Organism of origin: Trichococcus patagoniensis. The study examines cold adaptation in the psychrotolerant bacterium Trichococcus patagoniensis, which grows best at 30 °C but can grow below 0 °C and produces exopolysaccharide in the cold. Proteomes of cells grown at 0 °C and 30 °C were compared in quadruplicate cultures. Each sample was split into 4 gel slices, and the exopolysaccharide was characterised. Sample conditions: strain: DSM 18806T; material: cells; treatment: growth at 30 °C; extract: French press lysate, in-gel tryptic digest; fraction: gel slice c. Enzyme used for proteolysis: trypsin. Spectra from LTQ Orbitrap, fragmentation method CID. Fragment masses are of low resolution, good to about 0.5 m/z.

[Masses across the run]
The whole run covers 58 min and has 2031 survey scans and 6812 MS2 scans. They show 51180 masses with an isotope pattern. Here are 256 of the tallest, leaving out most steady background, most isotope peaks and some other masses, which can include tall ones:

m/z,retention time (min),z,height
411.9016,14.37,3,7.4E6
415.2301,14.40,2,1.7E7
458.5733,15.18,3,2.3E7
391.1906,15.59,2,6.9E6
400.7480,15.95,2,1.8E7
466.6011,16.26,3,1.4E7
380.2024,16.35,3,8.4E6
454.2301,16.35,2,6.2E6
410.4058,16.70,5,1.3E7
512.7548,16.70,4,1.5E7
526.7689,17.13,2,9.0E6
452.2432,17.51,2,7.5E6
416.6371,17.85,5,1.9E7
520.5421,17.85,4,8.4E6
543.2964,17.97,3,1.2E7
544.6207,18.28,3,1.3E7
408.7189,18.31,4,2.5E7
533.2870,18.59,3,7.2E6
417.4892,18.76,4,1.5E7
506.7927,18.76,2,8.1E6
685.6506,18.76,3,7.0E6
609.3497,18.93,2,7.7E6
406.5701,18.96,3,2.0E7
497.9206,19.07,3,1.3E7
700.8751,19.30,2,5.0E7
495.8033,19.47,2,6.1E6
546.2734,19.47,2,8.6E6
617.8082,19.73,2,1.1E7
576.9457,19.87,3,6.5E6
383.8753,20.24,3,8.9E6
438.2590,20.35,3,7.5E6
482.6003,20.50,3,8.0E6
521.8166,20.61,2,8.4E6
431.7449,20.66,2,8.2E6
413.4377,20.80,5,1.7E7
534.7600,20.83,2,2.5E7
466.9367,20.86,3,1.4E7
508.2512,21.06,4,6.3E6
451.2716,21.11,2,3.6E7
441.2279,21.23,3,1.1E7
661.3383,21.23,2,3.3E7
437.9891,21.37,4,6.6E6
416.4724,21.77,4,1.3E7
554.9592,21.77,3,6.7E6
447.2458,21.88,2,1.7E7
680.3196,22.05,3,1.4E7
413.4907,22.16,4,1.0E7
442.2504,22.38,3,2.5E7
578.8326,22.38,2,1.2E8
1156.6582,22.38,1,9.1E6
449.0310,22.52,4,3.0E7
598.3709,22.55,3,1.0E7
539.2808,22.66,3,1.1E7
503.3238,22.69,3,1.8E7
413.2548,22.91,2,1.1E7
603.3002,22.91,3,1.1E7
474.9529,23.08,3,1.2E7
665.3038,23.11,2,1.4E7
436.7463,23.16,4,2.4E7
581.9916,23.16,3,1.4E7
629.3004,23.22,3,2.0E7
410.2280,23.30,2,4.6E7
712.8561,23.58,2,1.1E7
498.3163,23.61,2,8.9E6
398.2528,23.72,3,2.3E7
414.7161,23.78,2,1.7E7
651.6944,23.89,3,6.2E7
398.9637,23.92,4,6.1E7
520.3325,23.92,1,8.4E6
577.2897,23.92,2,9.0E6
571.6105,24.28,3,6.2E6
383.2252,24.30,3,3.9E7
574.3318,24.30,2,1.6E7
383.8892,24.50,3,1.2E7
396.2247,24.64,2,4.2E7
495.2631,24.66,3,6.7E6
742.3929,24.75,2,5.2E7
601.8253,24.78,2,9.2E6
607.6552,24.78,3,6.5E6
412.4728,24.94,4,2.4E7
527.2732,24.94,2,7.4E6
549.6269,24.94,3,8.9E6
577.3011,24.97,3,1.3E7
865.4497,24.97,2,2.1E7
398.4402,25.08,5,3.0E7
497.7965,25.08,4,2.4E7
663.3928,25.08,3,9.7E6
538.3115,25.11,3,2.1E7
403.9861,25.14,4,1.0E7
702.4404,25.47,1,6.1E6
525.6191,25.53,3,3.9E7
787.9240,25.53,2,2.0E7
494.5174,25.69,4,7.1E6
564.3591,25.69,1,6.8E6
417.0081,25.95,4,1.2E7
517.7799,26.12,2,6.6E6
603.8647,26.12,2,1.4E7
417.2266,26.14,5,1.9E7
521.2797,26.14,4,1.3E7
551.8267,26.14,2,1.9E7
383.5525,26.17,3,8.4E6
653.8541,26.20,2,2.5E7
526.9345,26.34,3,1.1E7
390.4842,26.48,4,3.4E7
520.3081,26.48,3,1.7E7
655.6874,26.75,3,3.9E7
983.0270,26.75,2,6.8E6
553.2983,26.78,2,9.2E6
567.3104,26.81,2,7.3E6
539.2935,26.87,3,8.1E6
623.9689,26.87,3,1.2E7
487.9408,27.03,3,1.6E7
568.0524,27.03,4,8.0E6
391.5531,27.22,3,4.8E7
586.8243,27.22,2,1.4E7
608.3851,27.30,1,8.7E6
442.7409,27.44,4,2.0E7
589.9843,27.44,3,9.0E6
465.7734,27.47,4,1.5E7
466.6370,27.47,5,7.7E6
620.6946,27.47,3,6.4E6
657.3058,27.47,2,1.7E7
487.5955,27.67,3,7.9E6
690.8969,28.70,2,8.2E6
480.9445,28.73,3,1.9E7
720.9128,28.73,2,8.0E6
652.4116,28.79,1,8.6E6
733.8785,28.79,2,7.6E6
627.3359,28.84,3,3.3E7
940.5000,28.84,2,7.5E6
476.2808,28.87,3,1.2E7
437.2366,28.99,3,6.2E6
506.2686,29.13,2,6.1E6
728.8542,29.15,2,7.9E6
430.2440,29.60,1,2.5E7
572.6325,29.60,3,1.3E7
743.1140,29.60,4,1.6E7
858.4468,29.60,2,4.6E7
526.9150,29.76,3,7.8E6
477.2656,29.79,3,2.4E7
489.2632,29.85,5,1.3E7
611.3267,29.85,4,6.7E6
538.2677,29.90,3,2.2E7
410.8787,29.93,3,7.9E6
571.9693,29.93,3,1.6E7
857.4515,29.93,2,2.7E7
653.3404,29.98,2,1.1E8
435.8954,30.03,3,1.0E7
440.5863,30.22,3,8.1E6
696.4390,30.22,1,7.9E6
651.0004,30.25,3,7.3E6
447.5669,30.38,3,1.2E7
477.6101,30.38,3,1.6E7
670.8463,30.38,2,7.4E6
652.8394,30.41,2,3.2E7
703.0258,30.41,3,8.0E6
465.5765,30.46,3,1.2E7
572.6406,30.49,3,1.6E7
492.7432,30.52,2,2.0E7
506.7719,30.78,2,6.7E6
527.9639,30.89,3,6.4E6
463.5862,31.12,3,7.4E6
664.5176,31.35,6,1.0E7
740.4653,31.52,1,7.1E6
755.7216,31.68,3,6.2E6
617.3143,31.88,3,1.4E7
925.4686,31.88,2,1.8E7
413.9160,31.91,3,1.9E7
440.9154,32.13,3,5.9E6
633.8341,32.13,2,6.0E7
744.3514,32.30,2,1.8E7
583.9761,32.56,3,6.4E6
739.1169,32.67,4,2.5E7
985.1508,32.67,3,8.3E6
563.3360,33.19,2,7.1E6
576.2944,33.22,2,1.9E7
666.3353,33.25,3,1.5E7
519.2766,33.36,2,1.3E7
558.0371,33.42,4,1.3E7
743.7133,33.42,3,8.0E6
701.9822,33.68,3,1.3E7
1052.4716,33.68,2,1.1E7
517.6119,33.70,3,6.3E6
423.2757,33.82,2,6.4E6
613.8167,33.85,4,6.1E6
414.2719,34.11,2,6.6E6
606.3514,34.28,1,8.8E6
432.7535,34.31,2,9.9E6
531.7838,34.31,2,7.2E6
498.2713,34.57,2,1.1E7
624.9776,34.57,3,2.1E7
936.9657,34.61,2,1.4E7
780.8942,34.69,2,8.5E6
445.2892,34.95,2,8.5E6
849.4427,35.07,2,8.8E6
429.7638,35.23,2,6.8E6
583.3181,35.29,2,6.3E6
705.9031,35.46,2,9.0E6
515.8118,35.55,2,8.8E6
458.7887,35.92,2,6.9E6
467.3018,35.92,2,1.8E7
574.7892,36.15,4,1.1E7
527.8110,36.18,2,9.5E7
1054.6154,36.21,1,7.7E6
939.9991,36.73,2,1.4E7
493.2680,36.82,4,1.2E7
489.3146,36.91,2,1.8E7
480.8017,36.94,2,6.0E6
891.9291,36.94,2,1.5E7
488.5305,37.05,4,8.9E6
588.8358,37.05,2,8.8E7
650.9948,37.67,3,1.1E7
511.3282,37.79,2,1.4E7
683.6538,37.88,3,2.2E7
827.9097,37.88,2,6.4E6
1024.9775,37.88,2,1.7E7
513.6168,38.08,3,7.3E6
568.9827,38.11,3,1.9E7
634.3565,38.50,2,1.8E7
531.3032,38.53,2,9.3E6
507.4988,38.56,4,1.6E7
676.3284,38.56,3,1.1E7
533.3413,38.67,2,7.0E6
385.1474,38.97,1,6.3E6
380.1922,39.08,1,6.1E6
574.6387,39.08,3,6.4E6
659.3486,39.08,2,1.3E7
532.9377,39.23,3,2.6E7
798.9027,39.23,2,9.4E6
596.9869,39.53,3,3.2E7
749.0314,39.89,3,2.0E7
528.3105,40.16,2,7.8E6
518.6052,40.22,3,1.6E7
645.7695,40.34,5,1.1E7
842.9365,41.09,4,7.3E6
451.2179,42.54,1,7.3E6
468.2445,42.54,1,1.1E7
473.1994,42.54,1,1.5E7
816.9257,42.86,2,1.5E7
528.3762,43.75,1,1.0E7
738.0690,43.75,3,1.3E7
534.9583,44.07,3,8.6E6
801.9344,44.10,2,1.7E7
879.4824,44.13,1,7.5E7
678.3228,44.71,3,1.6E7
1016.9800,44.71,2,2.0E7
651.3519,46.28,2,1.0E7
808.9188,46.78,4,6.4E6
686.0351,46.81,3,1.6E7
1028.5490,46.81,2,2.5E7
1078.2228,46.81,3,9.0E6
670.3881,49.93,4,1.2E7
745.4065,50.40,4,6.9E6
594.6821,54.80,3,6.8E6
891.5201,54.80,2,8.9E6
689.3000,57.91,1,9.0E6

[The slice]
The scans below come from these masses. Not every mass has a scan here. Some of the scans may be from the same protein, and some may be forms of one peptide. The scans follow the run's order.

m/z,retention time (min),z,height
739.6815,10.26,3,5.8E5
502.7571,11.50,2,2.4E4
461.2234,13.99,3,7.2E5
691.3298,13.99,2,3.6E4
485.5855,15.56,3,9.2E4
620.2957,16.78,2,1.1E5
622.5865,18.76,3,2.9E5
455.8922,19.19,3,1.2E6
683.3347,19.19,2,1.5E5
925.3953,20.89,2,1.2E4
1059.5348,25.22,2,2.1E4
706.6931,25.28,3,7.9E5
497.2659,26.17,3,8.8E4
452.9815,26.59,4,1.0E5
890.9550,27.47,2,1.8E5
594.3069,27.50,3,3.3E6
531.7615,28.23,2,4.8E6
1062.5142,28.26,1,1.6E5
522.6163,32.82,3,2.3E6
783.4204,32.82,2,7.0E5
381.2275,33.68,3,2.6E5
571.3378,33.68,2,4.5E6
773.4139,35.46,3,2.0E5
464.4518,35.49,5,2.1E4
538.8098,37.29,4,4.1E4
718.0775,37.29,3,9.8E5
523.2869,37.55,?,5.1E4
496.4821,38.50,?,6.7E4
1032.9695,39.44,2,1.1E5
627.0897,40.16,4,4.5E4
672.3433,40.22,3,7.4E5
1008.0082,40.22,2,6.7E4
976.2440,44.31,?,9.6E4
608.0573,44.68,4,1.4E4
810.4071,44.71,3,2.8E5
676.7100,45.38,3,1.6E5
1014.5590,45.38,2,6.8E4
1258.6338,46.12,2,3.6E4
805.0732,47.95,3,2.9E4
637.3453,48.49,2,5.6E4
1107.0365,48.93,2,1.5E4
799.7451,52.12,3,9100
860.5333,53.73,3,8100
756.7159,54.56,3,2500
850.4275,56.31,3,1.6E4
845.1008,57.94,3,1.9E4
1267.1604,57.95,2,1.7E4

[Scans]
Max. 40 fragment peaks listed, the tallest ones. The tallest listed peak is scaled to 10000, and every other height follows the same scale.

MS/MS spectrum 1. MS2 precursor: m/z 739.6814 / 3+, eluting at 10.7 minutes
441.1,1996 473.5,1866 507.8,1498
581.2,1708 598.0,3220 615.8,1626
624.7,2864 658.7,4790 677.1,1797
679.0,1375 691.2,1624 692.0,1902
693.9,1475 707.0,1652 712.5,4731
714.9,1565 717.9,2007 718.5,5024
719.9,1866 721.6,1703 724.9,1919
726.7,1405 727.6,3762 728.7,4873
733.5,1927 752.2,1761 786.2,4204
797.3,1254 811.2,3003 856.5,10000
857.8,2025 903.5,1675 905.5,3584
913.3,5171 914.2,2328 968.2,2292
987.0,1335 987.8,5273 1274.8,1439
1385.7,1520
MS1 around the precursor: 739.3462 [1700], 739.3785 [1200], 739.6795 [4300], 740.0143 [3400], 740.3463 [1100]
Labelled peaks: no assignments
Putative IDs: not identified

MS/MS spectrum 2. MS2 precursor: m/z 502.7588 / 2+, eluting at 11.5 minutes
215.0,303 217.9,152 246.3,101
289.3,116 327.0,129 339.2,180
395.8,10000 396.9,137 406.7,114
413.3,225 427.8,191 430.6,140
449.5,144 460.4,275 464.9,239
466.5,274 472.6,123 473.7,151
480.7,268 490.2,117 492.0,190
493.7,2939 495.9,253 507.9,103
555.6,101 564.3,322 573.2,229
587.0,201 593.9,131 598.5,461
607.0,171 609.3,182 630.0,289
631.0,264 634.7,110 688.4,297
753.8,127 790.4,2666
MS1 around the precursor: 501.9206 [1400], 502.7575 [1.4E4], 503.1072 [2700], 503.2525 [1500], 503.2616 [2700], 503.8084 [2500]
Labelled peaks: 564.3: y5, 790.4: y7 +PE, 395.8: y7(2+), 215.0: b2 +LT, 413.3: a4, 493.7: prec-18(2+)
Putative IDs: {"LTPEQAAM[Oxidation]K": "70%"}

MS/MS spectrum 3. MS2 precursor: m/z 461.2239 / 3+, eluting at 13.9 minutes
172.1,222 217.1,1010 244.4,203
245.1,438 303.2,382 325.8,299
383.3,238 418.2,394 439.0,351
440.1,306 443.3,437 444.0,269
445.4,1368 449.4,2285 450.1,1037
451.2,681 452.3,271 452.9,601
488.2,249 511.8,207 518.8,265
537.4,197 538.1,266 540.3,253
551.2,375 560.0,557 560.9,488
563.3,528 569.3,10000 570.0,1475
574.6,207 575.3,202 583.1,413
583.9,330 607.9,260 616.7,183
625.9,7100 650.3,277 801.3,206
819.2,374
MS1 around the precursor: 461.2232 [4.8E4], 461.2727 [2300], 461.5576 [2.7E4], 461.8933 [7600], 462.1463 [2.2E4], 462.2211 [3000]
Labelled peaks: 303.2: y2 +QR, 450.1: y3 +M[Oxidation], 563.3: y4 +L, 650.3: y5 +S, 325.8: y5(2+), 511.8: y8(2+) +RES, 569.3: y9(2+) +D, 625.9: y10(2+) +I, 245.1: b2 +MI, 540.3: b9(2+), 801.3: b7-18, 217.1: a2, 488.2: a4
Putative IDs: {"MIDRESSLM[Oxidation]QR": "99%"}

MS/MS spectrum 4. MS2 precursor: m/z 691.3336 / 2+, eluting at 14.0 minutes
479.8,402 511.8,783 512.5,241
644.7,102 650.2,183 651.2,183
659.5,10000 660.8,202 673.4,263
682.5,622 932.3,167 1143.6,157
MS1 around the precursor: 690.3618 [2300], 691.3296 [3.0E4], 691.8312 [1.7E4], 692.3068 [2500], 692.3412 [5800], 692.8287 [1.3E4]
Labelled peaks: 511.8: y8(2+), 932.3: b8, 682.5: prec-18(2+)
Putative IDs: {"MIDRESSLM[Oxidation]QR": "90%"}

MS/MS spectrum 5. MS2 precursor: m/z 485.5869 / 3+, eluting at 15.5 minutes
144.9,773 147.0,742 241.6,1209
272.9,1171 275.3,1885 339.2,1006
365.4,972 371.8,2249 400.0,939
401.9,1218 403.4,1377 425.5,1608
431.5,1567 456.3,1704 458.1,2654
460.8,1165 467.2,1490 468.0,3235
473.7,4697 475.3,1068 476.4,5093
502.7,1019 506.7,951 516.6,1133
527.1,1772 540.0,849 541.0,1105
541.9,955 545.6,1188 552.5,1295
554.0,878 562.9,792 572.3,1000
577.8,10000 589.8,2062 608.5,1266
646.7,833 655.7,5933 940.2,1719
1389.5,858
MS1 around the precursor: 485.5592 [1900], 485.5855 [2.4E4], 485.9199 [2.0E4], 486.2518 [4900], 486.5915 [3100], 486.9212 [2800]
Labelled peaks: 147.0: y1 +K, 940.2: y9, 527.1: y10(2+) +I, 577.8: y11(2+) +T, 655.7: y13(2+) +GV, 144.9: b2 +GS, 401.9: b5 +GVT, 541.0: b11(2+), 272.9: a4
Putative IDs: {"GSGVTINAM[Oxidation]HPGAVK": "99%"}

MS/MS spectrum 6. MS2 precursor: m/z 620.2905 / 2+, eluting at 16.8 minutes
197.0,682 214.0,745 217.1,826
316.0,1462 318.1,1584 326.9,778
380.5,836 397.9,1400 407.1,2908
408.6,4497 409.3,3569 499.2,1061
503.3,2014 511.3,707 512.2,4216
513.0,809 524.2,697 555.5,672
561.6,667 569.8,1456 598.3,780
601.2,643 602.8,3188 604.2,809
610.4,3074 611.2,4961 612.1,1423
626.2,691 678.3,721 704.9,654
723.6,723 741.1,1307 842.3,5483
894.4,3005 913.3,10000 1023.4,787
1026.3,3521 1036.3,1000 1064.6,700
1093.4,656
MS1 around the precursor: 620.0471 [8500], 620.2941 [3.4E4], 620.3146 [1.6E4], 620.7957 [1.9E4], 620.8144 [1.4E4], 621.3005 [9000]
Labelled peaks: 511.3: y5, 626.2: y6 +D, 741.1: y7 +D, 842.3: y8 +T, 913.3: y9 +A, 1026.3: y10 +I, 214.0: b2 +VN, 326.9: b3 +I, 397.9: b4 +A, 499.2: b5 +T, 1036.3: b10, 1093.4: b11 +G, 561.6: y11-18(2+), 197.0: b2-17, 611.2: prec-18(2+)
Putative IDs: {"VNIATDDGSYGK": "90%"}

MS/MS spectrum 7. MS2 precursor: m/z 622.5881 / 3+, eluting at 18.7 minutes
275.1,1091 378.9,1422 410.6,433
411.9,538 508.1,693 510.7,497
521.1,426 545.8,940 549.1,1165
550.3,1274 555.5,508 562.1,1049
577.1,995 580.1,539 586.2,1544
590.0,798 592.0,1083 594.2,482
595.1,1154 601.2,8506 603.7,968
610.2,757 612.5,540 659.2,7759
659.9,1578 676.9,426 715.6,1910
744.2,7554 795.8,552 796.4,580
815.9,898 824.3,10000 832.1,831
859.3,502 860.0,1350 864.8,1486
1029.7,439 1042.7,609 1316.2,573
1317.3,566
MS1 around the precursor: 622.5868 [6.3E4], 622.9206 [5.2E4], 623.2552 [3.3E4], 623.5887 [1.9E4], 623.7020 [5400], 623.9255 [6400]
Labelled peaks: 275.1: y2 +KK, 550.3: y4 +C[Carbamidomethyl]D, 595.1: y9(2+), 715.6: y12(2+) +IGA, 744.2: y13(2+) +G, 824.3: y14(2+) +C[Carbamidomethyl], 860.0: y15(2+) +A, 378.9: b3 +M[Oxidation]AC[Carbamidomethyl], 549.1: b5 +GI, 676.9: b7 +GA, 1316.2: b12, 796.4: b14(2+) +C[Carbamidomethyl]D, 586.2: y9-18(2+), 521.1: a5, 659.2: y11(2+) or b12(2+)
Putative IDs: {"M[Oxidation]AC[Carbamidomethyl]GIGAC[Carbamidomethyl]YGC[Carbamidomethyl]VC[Carbamidomethyl]DKK": "99%"}

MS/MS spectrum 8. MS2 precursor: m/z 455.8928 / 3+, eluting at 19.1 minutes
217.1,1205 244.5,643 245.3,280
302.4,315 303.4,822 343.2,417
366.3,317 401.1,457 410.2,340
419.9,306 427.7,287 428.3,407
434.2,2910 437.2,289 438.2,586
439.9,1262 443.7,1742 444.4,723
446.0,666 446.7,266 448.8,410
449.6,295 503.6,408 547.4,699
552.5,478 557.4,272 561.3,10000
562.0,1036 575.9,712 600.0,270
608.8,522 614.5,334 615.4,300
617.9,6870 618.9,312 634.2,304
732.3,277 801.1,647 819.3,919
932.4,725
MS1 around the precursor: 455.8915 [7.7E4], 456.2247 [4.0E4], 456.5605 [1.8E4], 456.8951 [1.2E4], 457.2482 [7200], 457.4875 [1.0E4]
Relative to scan 3, this peptide measures about 15.99 Da lighter. The peaks in common include scan 3's b2 and y2. Moved by the same mass, divided by the ion's charge: scan 3's y3 to 434.2, y4 to 547.4, y8(2+) to 503.6, y9(2+) to 561.3, y10(2+) to 617.9.
Labelled peaks: 303.4: y2 +QR, 434.2: y3 +M, 547.4: y4 +L, 503.6: y8(2+), 561.3: y9(2+) +D, 617.9: y10(2+) +I, 245.3: b2 +MI, 732.3: b6, 819.3: b7 +S, 410.2: b7(2+), 932.4: b8 +L, 217.1: a2
Putative IDs: {"MIDRESSLMQR": "99%"}

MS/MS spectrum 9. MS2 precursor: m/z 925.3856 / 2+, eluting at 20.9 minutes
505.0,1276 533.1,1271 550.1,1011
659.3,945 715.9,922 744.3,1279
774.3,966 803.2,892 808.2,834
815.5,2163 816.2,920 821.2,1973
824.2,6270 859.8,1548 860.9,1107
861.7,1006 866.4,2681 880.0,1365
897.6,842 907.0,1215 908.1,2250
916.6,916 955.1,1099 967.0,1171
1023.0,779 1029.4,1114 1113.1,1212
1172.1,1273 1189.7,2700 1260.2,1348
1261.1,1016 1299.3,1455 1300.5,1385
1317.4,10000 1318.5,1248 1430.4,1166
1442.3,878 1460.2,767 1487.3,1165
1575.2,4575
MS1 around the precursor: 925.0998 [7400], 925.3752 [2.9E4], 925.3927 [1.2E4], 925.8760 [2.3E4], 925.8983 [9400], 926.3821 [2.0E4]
Against scan 7, the neutral mass is about 15.99 Da lighter. Recurring here: that scan's y4, y12(2+), y13(2+), y14(2+) and y15(2+). Moved by the same mass: scan 7's b5 to 533.1.
Labelled peaks: 550.1: y4, 866.4: y7 +GC[Carbamidomethyl]V, 1029.4: y8 +Y, 1260.2: y10 +AC[Carbamidomethyl], 1317.4: y11 +G, 659.3: y11(2+), 1430.4: y12 +I, 715.9: y12(2+), 1487.3: y13 +G, 744.3: y13(2+), 824.2: y14(2+) +C[Carbamidomethyl], 859.8: y15(2+) +A, 533.1: b5, 821.2: b8 +GAC[Carbamidomethyl], 1460.2: b13, 1575.2: b14 +D, 1299.3: y11-18, 803.2: b8-18, 1023.0: b10-18, 1442.3: b13-18, 505.0: a5, 1261.1: y10 13C, 1318.5: y11 13C
Putative IDs: {"MAC[Carbamidomethyl]GIGAC[Carbamidomethyl]YGC[Carbamidomethyl]VC[Carbamidomethyl]DKK": "99%"}

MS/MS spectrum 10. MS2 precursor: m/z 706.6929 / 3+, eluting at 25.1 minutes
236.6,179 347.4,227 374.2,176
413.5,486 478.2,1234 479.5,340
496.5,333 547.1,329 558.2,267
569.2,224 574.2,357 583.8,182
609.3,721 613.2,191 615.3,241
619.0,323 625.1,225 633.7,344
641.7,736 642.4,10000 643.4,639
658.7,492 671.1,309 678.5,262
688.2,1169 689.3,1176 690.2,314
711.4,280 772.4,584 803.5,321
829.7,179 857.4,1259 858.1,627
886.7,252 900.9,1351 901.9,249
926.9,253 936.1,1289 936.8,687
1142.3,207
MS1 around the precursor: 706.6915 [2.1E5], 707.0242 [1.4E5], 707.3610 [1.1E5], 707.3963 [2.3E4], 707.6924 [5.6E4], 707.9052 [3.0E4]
Labelled peaks: 374.2: y3 +NLK, 609.3: y12(2+), 772.4: y15(2+) +DNP, 857.4: y17(2+) +GI, 900.9: y18(2+) +S, 936.1: y19(2+) +A
Putative IDs: {"FVASGIDNPAGMKNPTSGNLK": "99%"}

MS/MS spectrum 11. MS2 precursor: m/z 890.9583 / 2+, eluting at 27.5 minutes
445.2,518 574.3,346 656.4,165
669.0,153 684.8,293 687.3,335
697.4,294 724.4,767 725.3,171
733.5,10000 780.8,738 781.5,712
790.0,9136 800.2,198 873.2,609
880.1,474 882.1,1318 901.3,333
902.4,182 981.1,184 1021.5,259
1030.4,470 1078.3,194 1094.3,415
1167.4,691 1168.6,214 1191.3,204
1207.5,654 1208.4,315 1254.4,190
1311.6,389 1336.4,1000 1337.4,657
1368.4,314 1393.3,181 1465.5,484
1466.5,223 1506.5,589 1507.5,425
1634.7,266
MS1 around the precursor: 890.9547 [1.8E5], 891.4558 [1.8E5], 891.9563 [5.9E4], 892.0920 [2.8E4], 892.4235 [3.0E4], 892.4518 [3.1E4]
Labelled peaks: 445.2: y4, 574.3: y5 +E, 687.3: y6 +I, 800.2: y7 +L, 901.3: y8 +T, 1030.4: y9 +E, 1167.4: y10 +H, 1311.6: y12 +GS, 1368.4: y13 +G, 684.8: y13(2+), 1465.5: y14 +P, 733.5: y14(2+), 790.0: y15(2+) +L, 880.1: b9, 981.1: b10 +T, 1094.3: b11 +L, 1207.5: b12 +I, 1336.4: b13 +E, 1506.5: b15 +GI, 1634.7: b16 +Q, 724.4: y14-18(2+), 780.8: y15-18(2+), 882.1: prec-18(2+), 902.4: y8 13C, 1168.6: y10 13C, 1208.4: b12 13C, 1337.4: b13 13C, 1466.5: y14 13C, 1507.5: b15 13C
Putative IDs: {"SDLPGGSHETLIEGIQK": "99%"}

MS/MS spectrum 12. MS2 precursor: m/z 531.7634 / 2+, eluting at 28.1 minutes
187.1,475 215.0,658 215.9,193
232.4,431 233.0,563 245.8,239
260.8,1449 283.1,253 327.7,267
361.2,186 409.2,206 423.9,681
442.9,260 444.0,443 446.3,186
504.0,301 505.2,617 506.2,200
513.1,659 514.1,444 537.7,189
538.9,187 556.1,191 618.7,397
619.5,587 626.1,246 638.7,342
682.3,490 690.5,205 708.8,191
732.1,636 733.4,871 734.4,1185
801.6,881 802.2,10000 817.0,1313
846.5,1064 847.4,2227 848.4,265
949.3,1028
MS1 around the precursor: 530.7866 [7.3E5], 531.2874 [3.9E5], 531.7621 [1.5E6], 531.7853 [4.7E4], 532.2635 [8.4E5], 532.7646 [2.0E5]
Labelled peaks: 245.8: y2 +VK, 802.2: y6, 949.3: y7 +F, 260.8: b2 +IF, 423.9: b3 +Y, 817.0: b6 +DYD, 233.0: a2
Putative IDs: {"IFYDYDVK": "99%"}

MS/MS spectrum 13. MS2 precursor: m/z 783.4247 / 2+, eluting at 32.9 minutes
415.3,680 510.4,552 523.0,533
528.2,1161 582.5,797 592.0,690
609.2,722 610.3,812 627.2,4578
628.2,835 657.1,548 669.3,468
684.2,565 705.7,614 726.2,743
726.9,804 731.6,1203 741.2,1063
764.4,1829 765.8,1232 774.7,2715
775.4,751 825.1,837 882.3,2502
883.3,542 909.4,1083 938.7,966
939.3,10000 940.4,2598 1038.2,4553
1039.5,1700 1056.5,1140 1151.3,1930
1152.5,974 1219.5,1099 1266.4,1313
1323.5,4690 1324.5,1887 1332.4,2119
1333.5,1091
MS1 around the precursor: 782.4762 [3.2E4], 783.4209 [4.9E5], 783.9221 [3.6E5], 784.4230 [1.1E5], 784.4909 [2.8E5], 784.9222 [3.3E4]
Labelled peaks: 657.1: y5, 825.1: y7 +PA, 882.3: y8 +G, 939.3: y9 +G, 1038.2: y10 +V, 1266.4: y12 +DL, 1323.5: y13 +G, 726.2: y14(2+) +K, 528.2: b5, 627.2: b6 +V, 684.2: b7 +G, 741.2: b8 +G, 909.4: b10 +PA, 1056.5: b11 +F, 1219.5: b12 +Y, 1332.4: b13 +L, 609.2: b6-18, 610.3: b12(2+) or b6-17, 628.2: b6 13C, 883.3: y8 13C, 940.4: y9 13C, 1324.5: y13 13C, 1333.5: b13 13C
Putative IDs: {"NKGDLVGGPAFYLSK": "99%"}

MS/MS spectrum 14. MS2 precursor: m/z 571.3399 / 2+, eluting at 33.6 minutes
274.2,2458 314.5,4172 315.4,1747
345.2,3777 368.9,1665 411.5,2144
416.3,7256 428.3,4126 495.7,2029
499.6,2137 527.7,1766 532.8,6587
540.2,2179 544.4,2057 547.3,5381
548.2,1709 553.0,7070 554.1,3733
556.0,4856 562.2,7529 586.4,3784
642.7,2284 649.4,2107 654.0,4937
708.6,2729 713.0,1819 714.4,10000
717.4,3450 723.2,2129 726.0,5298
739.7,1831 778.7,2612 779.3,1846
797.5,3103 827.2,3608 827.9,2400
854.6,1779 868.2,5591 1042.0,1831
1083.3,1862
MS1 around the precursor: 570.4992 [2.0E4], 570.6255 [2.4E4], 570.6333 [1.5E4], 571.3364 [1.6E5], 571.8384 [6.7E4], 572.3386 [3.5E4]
Labelled peaks: 274.2: y2 +VR, 345.2: y3 +A, 416.3: y4 +A, 586.4: y6 +GI, 714.4: y7 +Q, 827.2: y8 +I, 527.7: y10(2+) +NL, 428.3: b4, 797.5: b8, 779.3: b8-18, 562.2: prec-18(2+)
Putative IDs: {"SNLIQGIAAVR": "99%"}

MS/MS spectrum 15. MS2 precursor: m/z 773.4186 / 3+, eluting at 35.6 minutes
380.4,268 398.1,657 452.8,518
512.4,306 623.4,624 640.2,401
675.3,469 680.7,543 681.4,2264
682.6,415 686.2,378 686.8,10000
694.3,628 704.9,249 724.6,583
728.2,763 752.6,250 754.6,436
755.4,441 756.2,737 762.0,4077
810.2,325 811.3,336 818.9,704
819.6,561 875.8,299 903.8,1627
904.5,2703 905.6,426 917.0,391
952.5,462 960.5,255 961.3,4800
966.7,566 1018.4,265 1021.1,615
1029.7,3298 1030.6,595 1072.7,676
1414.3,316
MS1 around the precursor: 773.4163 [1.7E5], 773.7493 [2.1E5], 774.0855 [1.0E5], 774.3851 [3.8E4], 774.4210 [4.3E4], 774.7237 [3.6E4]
Labelled peaks: 623.4: y5, 694.3: y6 +A, 904.5: y8 +PL, 452.8: y8(2+), 1018.4: y9 +N, 640.2: y12(2+) +SSS, 704.9: y13(2+) +E, 754.6: y14(2+) +V, 818.9: y15(2+) +E, 903.8: y17(2+) +GI, 961.3: y18(2+) +N, 1029.7: y19(2+) +H, 686.8: y19(3+), 398.1: b3 +FIH, 811.3: b7, 756.2: b14(2+), 917.0: b17(2+) +LAH, 966.7: b18(2+) +V, 1072.7: b20(2+) +VL, 905.6: y8 13C
Putative IDs: {"FIHNGIEVESSSNPLAHVVLR": "99%"}

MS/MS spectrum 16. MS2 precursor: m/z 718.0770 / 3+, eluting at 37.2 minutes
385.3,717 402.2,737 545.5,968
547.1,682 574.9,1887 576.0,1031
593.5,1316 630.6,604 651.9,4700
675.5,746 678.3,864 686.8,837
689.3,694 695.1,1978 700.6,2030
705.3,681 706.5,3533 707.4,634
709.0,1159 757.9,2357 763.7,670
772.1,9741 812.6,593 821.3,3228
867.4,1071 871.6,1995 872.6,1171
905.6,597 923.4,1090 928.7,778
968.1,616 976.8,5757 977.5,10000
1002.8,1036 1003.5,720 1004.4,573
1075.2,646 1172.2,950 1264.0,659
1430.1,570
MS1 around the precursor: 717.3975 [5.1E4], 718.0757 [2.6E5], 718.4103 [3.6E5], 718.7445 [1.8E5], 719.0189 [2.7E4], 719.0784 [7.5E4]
Labelled peaks: 402.2: y4, 871.6: y8, 686.8: y13(2+), 772.1: y15(2+) +LG, 821.3: y16(2+) +V, 928.7: y18(2+) +LT, 977.5: y19(2+) +P, 651.9: y19(3+), 675.5: y20(3+) +A, 812.6: y16-18(2+), 968.1: y19-18(2+), 1003.5: y20-18(2+), 593.5: b6-17, 705.3: b7-18, 678.3: y13-18(2+) or y13-17(2+), 706.5: b7-17 or y14-18(2+), 867.4: b17-18(2+) or b17-17(2+), 872.6: y8 13C
Putative IDs: {"QAPLTVLGNSSNVIIKDGGIR": "90%"}

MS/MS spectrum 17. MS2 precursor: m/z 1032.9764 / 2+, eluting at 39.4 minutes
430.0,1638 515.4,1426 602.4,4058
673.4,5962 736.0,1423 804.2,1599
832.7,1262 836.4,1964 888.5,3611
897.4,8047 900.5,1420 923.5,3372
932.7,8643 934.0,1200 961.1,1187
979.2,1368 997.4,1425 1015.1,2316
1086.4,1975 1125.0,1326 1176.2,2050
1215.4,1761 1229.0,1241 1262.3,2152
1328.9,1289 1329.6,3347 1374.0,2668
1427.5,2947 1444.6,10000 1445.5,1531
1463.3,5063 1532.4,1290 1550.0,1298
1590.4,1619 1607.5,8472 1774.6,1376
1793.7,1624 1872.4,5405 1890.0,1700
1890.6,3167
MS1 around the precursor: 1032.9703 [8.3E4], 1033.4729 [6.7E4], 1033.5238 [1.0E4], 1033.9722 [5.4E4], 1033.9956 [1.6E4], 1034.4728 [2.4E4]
Labelled peaks: no assignments
Putative IDs: no reliable match

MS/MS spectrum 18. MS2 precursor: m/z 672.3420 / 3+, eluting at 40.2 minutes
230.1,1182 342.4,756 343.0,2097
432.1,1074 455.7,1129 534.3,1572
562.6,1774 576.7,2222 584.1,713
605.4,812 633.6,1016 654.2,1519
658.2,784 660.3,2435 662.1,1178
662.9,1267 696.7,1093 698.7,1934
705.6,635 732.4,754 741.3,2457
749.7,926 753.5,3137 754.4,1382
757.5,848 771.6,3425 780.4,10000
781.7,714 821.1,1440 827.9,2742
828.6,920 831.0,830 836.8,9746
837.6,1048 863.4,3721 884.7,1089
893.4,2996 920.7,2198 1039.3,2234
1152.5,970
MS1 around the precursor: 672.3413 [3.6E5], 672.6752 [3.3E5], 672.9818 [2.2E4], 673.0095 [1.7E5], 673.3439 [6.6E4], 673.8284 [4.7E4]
Labelled peaks: 534.3: y4, 605.4: y5 +A, 662.1: y6 +G, 863.4: y8 +NS, 432.1: y8(2+), 698.7: y13(2+), 780.4: y14(2+) +Y, 836.8: y15(2+) +I, 893.4: y16(2+) +I, 230.1: b2 +DN, 343.0: b3 +I, 1152.5: b10, 576.7: b10(2+), 705.6: b13(2+) +NSG, 741.3: b14(2+) +A, 771.6: y14-18(2+), 827.9: y15-18(2+)
Putative IDs: {"DNIIYIVHAINSGAC[Carbamidomethyl]QAR": "99%"}

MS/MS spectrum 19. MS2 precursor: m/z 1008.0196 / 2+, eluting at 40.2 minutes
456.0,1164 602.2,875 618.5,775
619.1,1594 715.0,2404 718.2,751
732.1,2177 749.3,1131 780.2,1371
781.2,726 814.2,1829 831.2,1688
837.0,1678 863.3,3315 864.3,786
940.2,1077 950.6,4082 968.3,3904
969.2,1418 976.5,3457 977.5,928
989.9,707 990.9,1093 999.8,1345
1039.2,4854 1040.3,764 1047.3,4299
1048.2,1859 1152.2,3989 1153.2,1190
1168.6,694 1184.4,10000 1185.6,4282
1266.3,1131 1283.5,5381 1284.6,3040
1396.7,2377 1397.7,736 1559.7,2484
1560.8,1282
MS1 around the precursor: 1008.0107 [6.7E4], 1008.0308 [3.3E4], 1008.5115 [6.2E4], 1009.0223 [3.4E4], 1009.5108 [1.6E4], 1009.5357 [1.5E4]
The same neutral mass as scan 18, at another charge and at about the same time. The peaks in common include scan 18's b10, y8, y14(2+) and y15(2+).
Labelled peaks: 749.3: y7, 863.3: y8 +N, 976.5: y9 +I, 1047.3: y10 +A, 1184.4: y11 +H, 1283.5: y12 +V, 1396.7: y13 +I, 1559.7: y14 +Y, 780.2: y14(2+), 837.0: y15(2+) +I, 950.6: y17(2+) +NI, 456.0: b4, 619.1: b5 +Y, 831.2: b7 +IV, 968.3: b8 +H, 1039.2: b9 +A, 1152.2: b10 +I, 602.2: b5-17, 715.0: b6-17, 814.2: b7-17, 940.2: a8, 732.1: b6 or y7-17, 1266.3: b11 or y12-17, 999.8: prec-17(2+), 864.3: y8 13C, 969.2: b8 13C, 977.5: y9 13C, 1040.3: b9 13C, 1048.2: y10 13C, 1153.2: b10 13C, 1185.6: y11 13C, 1284.6: y12 13C, 1397.7: y13 13C, 1560.8: y14 13C
Putative IDs: {"DNIIYIVHAINSGAC[Carbamidomethyl]QAR": "99%"}

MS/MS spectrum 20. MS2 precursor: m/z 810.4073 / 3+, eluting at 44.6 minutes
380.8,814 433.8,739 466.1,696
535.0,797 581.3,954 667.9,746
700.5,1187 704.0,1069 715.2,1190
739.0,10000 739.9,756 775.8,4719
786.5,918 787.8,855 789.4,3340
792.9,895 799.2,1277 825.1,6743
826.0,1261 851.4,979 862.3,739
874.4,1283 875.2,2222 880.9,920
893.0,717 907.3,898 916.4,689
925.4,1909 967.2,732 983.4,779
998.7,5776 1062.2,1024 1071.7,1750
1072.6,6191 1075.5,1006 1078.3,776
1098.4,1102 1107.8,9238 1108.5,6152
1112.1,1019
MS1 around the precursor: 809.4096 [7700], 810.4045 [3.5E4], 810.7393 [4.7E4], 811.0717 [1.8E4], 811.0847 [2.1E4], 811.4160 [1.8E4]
Labelled peaks: 667.9: y11(2+), 775.8: y13(2+) +SQ, 825.1: y14(2+) +V, 874.4: y15(2+) +V, 998.7: y17(2+) +M[Oxidation]T, 715.2: y18(3+) +M[Oxidation], 1107.8: y19(2+) +A, 739.0: y19(3+), 581.3: b5, 1071.7: b19(2+), 862.3: b8-18
Putative IDs: {"SQAM[Oxidation]M[Oxidation]TVVSQTEIAKDIFELR": "90%"}

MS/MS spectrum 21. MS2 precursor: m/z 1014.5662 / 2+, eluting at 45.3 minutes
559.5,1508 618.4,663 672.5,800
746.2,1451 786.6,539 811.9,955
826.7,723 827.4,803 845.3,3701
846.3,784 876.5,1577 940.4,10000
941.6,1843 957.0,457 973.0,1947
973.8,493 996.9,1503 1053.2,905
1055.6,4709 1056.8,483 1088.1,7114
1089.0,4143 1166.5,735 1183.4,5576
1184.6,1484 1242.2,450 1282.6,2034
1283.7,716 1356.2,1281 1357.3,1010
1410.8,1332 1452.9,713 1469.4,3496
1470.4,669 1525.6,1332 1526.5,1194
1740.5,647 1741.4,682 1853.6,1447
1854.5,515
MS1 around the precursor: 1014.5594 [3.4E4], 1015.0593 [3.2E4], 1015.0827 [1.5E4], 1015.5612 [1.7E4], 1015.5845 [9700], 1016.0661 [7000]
Labelled peaks: 672.5: y6, 786.6: y7 +N, 940.4: y9 +PG, 1055.6: y10 +D, 1183.4: y11 +Q, 1282.6: y12 +V, 1410.8: y13 +Q, 1525.6: y14 +D, 876.5: y16(2+) +LL, 618.4: b5, 746.2: b6 +Q, 845.3: b7 +V, 1356.2: b12, 1469.4: b13 +L, 1740.5: b16 +GTI, 1853.6: b17 +I, 1166.5: y11-17, 827.4: b7-18, 846.3: b7 13C, 941.6: y9 13C, 1056.8: y10 13C, 1184.6: y11 13C, 1283.7: y12 13C, 1357.3: b12 13C, 1470.4: b13 13C, 1741.4: b16 13C, 1854.5: b17 13C
Putative IDs: {"YILLDQVQDPGNLGTIIR": "99%"}

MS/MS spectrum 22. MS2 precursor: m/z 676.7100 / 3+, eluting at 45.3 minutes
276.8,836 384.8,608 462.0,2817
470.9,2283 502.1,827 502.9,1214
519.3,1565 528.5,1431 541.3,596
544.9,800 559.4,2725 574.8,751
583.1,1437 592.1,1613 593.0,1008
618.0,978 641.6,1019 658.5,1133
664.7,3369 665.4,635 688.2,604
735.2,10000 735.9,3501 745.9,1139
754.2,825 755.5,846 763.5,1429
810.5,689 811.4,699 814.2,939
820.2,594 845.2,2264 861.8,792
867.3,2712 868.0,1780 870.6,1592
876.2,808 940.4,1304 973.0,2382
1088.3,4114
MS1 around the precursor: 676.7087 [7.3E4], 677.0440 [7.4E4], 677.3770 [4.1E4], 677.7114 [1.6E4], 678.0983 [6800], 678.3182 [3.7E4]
Same neutral mass as scan 21, at another charge and at about the same time. Shared peaks include scan 21's b5, b7, y9 and y16(2+).
Labelled peaks: 502.1: y4, 940.4: y9, 470.9: y9(2+), 528.5: y10(2+) +D, 592.1: y11(2+) +Q, 641.6: y12(2+) +V, 820.2: y15(2+) +LDQ, 876.2: y16(2+) +L, 276.8: b2 +YI, 502.9: b4 +LL, 618.0: b5 +D, 845.2: b7 +QV, 1088.3: b9 +QD, 544.9: b9(2+), 735.2: b13(2+), 814.2: b15(2+) +GT, 870.6: b16(2+) +I, 583.1: y11-18(2+), 810.5: y15-18(2+), 867.3: y16-18(2+), 861.8: b16-18(2+), 763.5: y14(2+) or b14(2+)
Putative IDs: {"YILLDQVQDPGNLGTIIR": "99%"}

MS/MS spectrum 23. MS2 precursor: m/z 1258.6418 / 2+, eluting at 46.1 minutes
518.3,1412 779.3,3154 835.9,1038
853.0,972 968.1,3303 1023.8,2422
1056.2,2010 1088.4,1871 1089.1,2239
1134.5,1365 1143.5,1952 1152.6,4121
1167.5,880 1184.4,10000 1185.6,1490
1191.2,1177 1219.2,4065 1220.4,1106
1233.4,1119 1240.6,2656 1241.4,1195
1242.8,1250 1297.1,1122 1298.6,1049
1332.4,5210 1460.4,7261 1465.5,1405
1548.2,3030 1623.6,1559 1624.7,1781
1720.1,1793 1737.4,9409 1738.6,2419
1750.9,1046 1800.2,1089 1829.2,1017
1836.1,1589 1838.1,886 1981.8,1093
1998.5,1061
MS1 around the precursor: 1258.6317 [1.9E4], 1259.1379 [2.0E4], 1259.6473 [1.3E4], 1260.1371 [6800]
Labelled peaks: 518.3: y5, 853.0: y8 +STF, 968.1: y9 +D, 1184.4: y11 +SE, 1460.4: y13 +YL, 1623.6: y14 +Y, 1737.4: y15 +N, 1023.8: y18(2+) +PLV, 1088.4: y19(2+) +E, 1152.6: y20(2+) +Q, 779.3: b7, 1056.2: b9 +NY, 1219.2: b10 +Y, 1332.4: b11 +L, 1998.5: b17, 1143.5: y20-18(2+), 1981.8: b17-17, 1191.2: a10, 1624.7: y14 13C, 1738.6: y15 13C
Putative IDs: {"LVQEPLVNYYLSEDSTFSNVAK": "99%"}

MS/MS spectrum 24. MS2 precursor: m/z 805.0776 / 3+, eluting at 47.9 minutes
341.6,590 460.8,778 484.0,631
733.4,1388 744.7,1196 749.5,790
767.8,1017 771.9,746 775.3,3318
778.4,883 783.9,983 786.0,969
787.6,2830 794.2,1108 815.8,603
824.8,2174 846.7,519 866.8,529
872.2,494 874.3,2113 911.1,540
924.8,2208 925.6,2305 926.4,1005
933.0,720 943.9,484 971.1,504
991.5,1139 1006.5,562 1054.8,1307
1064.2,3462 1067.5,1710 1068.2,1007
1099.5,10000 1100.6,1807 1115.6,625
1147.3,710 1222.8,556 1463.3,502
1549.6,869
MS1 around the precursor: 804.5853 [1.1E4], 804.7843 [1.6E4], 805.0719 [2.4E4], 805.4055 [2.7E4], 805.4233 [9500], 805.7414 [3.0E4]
Compared with scan 20, this peptide measures about 15.99 Da lighter. Shared peaks include scan 20's y13(2+), y14(2+) and y15(2+). Shifted by that mass, divided by the ion's charge: that scan's y19(2+) to 1099.5, y19(3+) to 733.4.
Labelled peaks: 460.8: y7(2+), 991.5: y8 +A, 1549.6: y13, 775.3: y13(2+), 824.8: y14(2+) +V, 874.3: y15(2+) +V, 1064.2: y18(2+) +MM[Oxidation]T, 1099.5: y19(2+) +A, 733.4: y19(3+), 925.6: b17(2+), 1054.8: b19-18(2+)
Putative IDs: {"SQAMM[Oxidation]TVVSQTEIAKDIFELR": "55%", "SQAM[Oxidation]MTVVSQTEIAKDIFELR": "45%"}

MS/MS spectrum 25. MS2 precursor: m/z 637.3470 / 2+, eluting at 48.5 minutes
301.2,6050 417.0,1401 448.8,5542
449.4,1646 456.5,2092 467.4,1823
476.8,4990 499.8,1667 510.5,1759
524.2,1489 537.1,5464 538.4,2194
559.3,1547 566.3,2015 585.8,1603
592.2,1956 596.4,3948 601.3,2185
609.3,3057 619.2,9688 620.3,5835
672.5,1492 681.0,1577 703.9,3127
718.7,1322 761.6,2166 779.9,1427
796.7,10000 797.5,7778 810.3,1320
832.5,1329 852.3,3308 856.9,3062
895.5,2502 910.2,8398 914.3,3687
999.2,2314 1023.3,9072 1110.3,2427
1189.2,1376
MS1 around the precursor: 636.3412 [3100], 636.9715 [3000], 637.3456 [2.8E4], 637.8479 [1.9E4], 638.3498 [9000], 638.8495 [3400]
Labelled peaks: 537.1: y4, 910.2: y7 +IFI, 1023.3: y8 +L, 1110.3: y9 +S, 476.8: b4, 852.3: b7 +FID, 999.2: b8 +F
Putative IDs: {"YSLIFIDFQK": "99%"}

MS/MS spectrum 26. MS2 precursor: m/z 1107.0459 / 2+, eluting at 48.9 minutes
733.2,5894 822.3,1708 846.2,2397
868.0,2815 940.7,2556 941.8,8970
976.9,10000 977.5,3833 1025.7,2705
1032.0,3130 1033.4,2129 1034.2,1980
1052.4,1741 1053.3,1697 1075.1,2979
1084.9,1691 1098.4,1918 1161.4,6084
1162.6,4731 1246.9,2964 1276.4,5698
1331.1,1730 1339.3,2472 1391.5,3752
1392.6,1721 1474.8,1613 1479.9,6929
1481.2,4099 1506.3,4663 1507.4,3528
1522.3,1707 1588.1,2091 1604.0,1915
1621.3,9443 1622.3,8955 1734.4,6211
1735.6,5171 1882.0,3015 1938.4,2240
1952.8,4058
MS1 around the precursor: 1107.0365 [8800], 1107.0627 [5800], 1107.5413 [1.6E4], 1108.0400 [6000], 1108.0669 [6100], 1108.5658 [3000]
Labelled peaks: 733.2: y6, 846.2: y7 +I, 1161.4: y9 +EW, 1276.4: y10 +D, 1391.5: y11 +D, 1506.3: y12 +D, 1621.3: y13 +D, 1734.4: y14 +L, 868.0: y14(2+), 1882.0: y15 +F, 941.8: y15(2+), 1952.8: y16 +A, 976.9: y16(2+), 1033.4: y17(2+) +I, 822.3: b7, 1052.4: b9 +DD, 1392.6: y11 13C, 1507.4: y12 13C, 1622.3: y13 13C, 1735.6: y14 13C
Putative IDs: {"FIAFLDDDDEWISEKLEK": "99%"}

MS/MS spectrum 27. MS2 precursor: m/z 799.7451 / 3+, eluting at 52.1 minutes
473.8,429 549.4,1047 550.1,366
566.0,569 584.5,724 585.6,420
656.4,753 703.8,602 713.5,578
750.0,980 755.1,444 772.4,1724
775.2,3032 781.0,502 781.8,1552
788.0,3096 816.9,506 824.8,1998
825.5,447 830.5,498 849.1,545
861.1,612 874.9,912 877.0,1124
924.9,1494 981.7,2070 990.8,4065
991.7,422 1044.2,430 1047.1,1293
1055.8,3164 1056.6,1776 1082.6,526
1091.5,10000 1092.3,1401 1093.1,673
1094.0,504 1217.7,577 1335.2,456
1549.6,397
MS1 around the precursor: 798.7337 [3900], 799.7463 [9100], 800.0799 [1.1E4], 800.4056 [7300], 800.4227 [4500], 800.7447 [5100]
Against scan 20, this peptide measures about 31.99 Da lighter. Shared peaks include scan 20's y14(2+). Shifted by that mass, divided by the ion's charge: scan 20's b5 to 549.4, b19(2+) to 1055.8, y19(2+) to 1091.5.
Labelled peaks: 775.2: y13(2+), 824.8: y14(2+) +V, 874.9: y15(2+) +V, 924.9: y16(2+) +T, 990.8: y17(2+) +M, 1091.5: y19(2+) +AM, 549.4: b5, 703.8: b13(2+), 861.1: b16(2+) +AKD, 1055.8: b19(2+) +IFE, 981.7: y17-18(2+), 1082.6: y19-18(2+), 830.5: b8-18
Putative IDs: {"SQAMMTVVSQTEIAKDIFELR": "99%"}

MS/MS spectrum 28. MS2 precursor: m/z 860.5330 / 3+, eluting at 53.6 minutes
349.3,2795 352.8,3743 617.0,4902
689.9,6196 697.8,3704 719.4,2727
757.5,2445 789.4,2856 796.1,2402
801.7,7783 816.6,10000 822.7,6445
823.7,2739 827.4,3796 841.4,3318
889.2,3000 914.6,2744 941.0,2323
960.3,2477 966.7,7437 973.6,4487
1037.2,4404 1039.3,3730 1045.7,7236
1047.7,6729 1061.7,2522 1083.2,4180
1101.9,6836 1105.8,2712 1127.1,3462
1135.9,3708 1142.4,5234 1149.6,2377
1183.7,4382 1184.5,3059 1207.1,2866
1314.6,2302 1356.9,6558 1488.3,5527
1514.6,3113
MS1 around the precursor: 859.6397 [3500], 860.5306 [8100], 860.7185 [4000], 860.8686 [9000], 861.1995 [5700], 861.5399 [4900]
Labelled peaks: no assignments
Putative IDs: unassigned

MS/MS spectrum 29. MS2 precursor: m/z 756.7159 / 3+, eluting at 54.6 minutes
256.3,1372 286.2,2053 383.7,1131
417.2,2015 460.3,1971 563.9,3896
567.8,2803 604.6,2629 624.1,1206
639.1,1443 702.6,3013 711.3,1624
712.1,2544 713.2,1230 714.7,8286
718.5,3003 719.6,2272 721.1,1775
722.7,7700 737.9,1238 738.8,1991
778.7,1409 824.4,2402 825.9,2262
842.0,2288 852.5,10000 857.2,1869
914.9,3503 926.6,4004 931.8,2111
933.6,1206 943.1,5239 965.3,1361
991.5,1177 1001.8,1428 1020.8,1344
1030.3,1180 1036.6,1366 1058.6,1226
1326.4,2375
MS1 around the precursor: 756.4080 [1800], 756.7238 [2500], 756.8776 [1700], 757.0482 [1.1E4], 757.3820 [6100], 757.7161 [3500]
Labelled peaks: 417.2: y3 +NQR, 711.3: y5 +FF, 824.4: y6 +I, 857.2: y14(2+), 914.9: y15(2+) +D, 722.7: b14(2+), 926.6: b17(2+) +IFF
Putative IDs: {"LIAAADENPETTFAIFFNQR": "90%"}

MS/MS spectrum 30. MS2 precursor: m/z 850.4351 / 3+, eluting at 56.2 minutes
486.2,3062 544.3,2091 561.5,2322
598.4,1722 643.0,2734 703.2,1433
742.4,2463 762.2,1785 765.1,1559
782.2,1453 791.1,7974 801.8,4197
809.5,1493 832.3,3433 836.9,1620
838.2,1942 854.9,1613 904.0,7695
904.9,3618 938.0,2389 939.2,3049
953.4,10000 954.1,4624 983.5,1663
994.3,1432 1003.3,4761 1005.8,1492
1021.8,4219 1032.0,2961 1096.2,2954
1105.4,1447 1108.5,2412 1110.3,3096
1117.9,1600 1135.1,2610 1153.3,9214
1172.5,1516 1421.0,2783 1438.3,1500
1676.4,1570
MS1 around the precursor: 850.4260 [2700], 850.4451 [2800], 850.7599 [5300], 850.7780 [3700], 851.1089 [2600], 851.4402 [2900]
Labelled peaks: 544.3: y5, 742.4: y7 +VV, 854.9: y15(2+), 983.5: y17(2+) +QQ, 486.2: b5, 791.1: b14(2+), 1003.3: b18(2+), 1117.9: b20(2+) +ND, 1153.3: b21(2+) +A, 1172.5: b11-18
Putative IDs: {"ALDSVVQQTM[Oxidation]TDFEIIVVNDAPK": "90%"}

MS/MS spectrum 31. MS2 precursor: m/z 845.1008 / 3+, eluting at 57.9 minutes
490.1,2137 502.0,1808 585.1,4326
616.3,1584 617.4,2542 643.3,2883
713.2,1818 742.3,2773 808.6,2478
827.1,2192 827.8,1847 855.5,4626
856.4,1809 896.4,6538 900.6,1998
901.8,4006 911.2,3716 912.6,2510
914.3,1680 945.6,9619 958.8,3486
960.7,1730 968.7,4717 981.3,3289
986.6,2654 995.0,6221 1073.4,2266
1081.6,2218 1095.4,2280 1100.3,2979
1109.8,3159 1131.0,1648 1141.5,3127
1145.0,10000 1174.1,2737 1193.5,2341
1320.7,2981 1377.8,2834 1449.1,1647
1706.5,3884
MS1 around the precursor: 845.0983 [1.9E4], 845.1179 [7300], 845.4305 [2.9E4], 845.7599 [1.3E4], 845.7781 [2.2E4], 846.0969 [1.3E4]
Labelled peaks: 643.3: y6, 742.3: y7 +V, 855.5: y8 +I, 968.7: y9 +I, 911.2: y16(2+), 585.1: b6, 713.2: b7 +Q, 1073.4: b10 +QTM, 896.4: b16(2+), 945.6: b17(2+) +V, 1109.8: b20(2+) +VND, 986.6: b18-18(2+), 914.3: a9, 856.4: y8 13C
Putative IDs: {"ALDSVVQQTMTDFEIIVVNDAPK": "90%"}

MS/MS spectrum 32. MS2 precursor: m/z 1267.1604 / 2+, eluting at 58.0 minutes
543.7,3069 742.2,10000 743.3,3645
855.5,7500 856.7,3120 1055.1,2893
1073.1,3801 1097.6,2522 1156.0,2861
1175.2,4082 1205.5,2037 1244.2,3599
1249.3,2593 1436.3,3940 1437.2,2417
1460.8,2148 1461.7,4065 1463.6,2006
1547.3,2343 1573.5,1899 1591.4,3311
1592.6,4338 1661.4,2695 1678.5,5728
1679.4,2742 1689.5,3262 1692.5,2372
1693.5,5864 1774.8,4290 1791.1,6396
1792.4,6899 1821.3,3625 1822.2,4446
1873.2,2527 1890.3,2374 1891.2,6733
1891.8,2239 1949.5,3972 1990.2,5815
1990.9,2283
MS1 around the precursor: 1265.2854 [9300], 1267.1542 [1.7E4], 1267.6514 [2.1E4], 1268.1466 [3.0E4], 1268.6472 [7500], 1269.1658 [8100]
Labelled peaks: 742.2: y7, 855.5: y8 +I, 1097.6: y10 +EI, 1460.8: y13 +TDF, 1591.4: y14 +M, 1692.5: y15 +T, 1175.2: y21(2+), 1436.3: b13, 1678.5: b15 +EI, 1573.5: y14-18, 1661.4: b15-17, 743.3: y7 13C, 1437.2: b13 13C, 1679.4: b15 13C
Putative IDs: {"ALDSVVQQTMTDFEIIVVNDAPK": "90%"}

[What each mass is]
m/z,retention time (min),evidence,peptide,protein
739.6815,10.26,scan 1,unknown,-
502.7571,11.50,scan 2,LTPEQAAM[Oxidation]K (uncertain),"Phospho-2-dehydro-3-deoxyheptonate aldolase (A0A2T5IJ43), if the peptide is right"
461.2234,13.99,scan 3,MIDRESSLM[Oxidation]QR,Nucleic acid-binding protein (A0A2T5IR17)
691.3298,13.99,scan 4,MIDRESSLM[Oxidation]QR,Nucleic acid-binding protein (A0A2T5IR17)
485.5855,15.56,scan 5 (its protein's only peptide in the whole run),GSGVTINAM[Oxidation]HPGAVK,NAD(P)-dependent dehydrogenase (Short-subunit alcohol dehydrogenase family) (A0A2T5IMF7) (rests on one peptide)
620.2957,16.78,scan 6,VNIATDDGSYGK,pyrK
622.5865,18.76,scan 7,M[Oxidation]AC[Carbamidomethyl]GIGAC[Carbamidomethyl]YGC[Carbamidomethyl]VC[Carbamidomethyl]DKK,pyrK
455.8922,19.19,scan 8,MIDRESSLMQR,Nucleic acid-binding protein (A0A2T5IR17)
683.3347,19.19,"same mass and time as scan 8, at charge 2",MIDRESSLMQR,Nucleic acid-binding protein (A0A2T5IR17)
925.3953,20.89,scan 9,MAC[Carbamidomethyl]GIGAC[Carbamidomethyl]YGC[Carbamidomethyl]VC[Carbamidomethyl]DKK,pyrK
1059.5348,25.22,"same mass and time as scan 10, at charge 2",FVASGIDNPAGMKNPTSGNLK,Phospho-2-dehydro-3-deoxyheptonate aldolase (A0A2T5IJ43)
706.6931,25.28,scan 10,FVASGIDNPAGMKNPTSGNLK,Phospho-2-dehydro-3-deoxyheptonate aldolase (A0A2T5IJ43)
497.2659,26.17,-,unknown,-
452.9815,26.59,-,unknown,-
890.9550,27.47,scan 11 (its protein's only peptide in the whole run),SDLPGGSHETLIEGIQK,Glyoxylase-like metal-dependent hydrolase (Beta-lactamase superfamily II) (A0A2T5IF67) (rests on one peptide)
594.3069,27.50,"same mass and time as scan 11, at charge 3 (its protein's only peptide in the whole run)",SDLPGGSHETLIEGIQK,Glyoxylase-like metal-dependent hydrolase (Beta-lactamase superfamily II) (A0A2T5IF67) (rests on one peptide)
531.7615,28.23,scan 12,IFYDYDVK,AGCS family alanine or glycine:cation symporter (A0A2T5INT9)
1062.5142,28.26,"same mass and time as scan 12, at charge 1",IFYDYDVK,AGCS family alanine or glycine:cation symporter (A0A2T5INT9)
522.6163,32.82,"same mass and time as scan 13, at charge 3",NKGDLVGGPAFYLSK,AGCS family alanine or glycine:cation symporter (A0A2T5INT9)
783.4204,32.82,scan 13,NKGDLVGGPAFYLSK,AGCS family alanine or glycine:cation symporter (A0A2T5INT9)
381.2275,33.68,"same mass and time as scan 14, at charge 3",SNLIQGIAAVR,Phospho-2-dehydro-3-deoxyheptonate aldolase (A0A2T5IJ43)
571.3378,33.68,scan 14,SNLIQGIAAVR,Phospho-2-dehydro-3-deoxyheptonate aldolase (A0A2T5IJ43)
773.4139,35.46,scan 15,FIHNGIEVESSSNPLAHVVLR,Phospho-2-dehydro-3-deoxyheptonate aldolase (A0A2T5IJ43)
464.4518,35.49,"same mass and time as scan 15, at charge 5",FIHNGIEVESSSNPLAHVVLR,Phospho-2-dehydro-3-deoxyheptonate aldolase (A0A2T5IJ43)
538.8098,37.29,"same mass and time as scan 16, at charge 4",QAPLTVLGNSSNVIIKDGGIR,murB
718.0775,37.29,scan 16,QAPLTVLGNSSNVIIKDGGIR,murB
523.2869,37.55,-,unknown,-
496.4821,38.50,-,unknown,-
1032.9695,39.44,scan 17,unknown,-
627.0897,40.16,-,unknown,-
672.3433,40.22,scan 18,DNIIYIVHAINSGAC[Carbamidomethyl]QAR,Glycosyltransferase involved in cell wall biosynthesis (A0A2T5IQ25)
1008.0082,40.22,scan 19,DNIIYIVHAINSGAC[Carbamidomethyl]QAR,Glycosyltransferase involved in cell wall biosynthesis (A0A2T5IQ25)
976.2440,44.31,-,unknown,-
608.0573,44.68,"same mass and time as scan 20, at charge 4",SQAM[Oxidation]M[Oxidation]TVVSQTEIAKDIFELR,pyrK
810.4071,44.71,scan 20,SQAM[Oxidation]M[Oxidation]TVVSQTEIAKDIFELR,pyrK
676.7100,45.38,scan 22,YILLDQVQDPGNLGTIIR,TrmH family RNA methyltransferase (A0A2T5IKM4)
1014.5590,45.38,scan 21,YILLDQVQDPGNLGTIIR,TrmH family RNA methyltransferase (A0A2T5IKM4)
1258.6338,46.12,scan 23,LVQEPLVNYYLSEDSTFSNVAK,Glycosyltransferase involved in cell wall biosynthesis (A0A2T5IQ25)
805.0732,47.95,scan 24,SQAMM[Oxidation]TVVSQTEIAKDIFELR (site uncertain),pyrK
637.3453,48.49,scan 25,YSLIFIDFQK,Glycosyltransferase involved in cell wall biosynthesis (A0A2T5IQ25)
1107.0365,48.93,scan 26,FIAFLDDDDEWISEKLEK,Glycosyltransferase involved in cell wall biosynthesis (A0A2T5IQ25)
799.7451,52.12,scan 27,SQAMMTVVSQTEIAKDIFELR,pyrK
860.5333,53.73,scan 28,unknown,-
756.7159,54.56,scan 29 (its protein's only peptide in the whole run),LIAAADENPETTFAIFFNQR,Putative dehydrogenase (A0A2T5IPD7) (rests on one peptide)
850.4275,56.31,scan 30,ALDSVVQQTM[Oxidation]TDFEIIVVNDAPK,Glycosyltransferase involved in cell wall biosynthesis (A0A2T5IQ25)
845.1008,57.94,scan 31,ALDSVVQQTMTDFEIIVVNDAPK,Glycosyltransferase involved in cell wall biosynthesis (A0A2T5IQ25)
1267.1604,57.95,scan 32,ALDSVVQQTMTDFEIIVVNDAPK,Glycosyltransferase involved in cell wall biosynthesis (A0A2T5IQ25)

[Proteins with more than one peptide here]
- Scans 6, 7, 9, 20, 24 and 27: 3 peptides of Dihydroorotate dehydrogenase B (NAD(+)), electron transfer subunit (pyrK, A0A2T5IL16). These scans cover residues 2-22, 159-170 and 218-233 of its 258 residues.
- Scans 10, 14 and 15: 3 peptides of Phospho-2-dehydro-3-deoxyheptonate aldolase (C8U37_11281, A0A2T5IJ43). These scans cover residues 111-121, 169-189 and 204-224 of its 342 residues. Scan 2 may belong here too.
- Scans 12 and 13: 2 peptides of AGCS family alanine or glycine:cation symporter (C8U37_104116, A0A2T5INT9). These scans cover residues 130-144 and 454-461 of its 461 residues.
- Scans 18, 19, 23, 25, 26, 30, 31 and 32: 5 peptides of Glycosyltransferase involved in cell wall biosynthesis (C8U37_10238, A0A2T5IQ25). These scans cover residues 21-43, 61-78, 89-106, 197-218 and 301-310 of its 312 residues.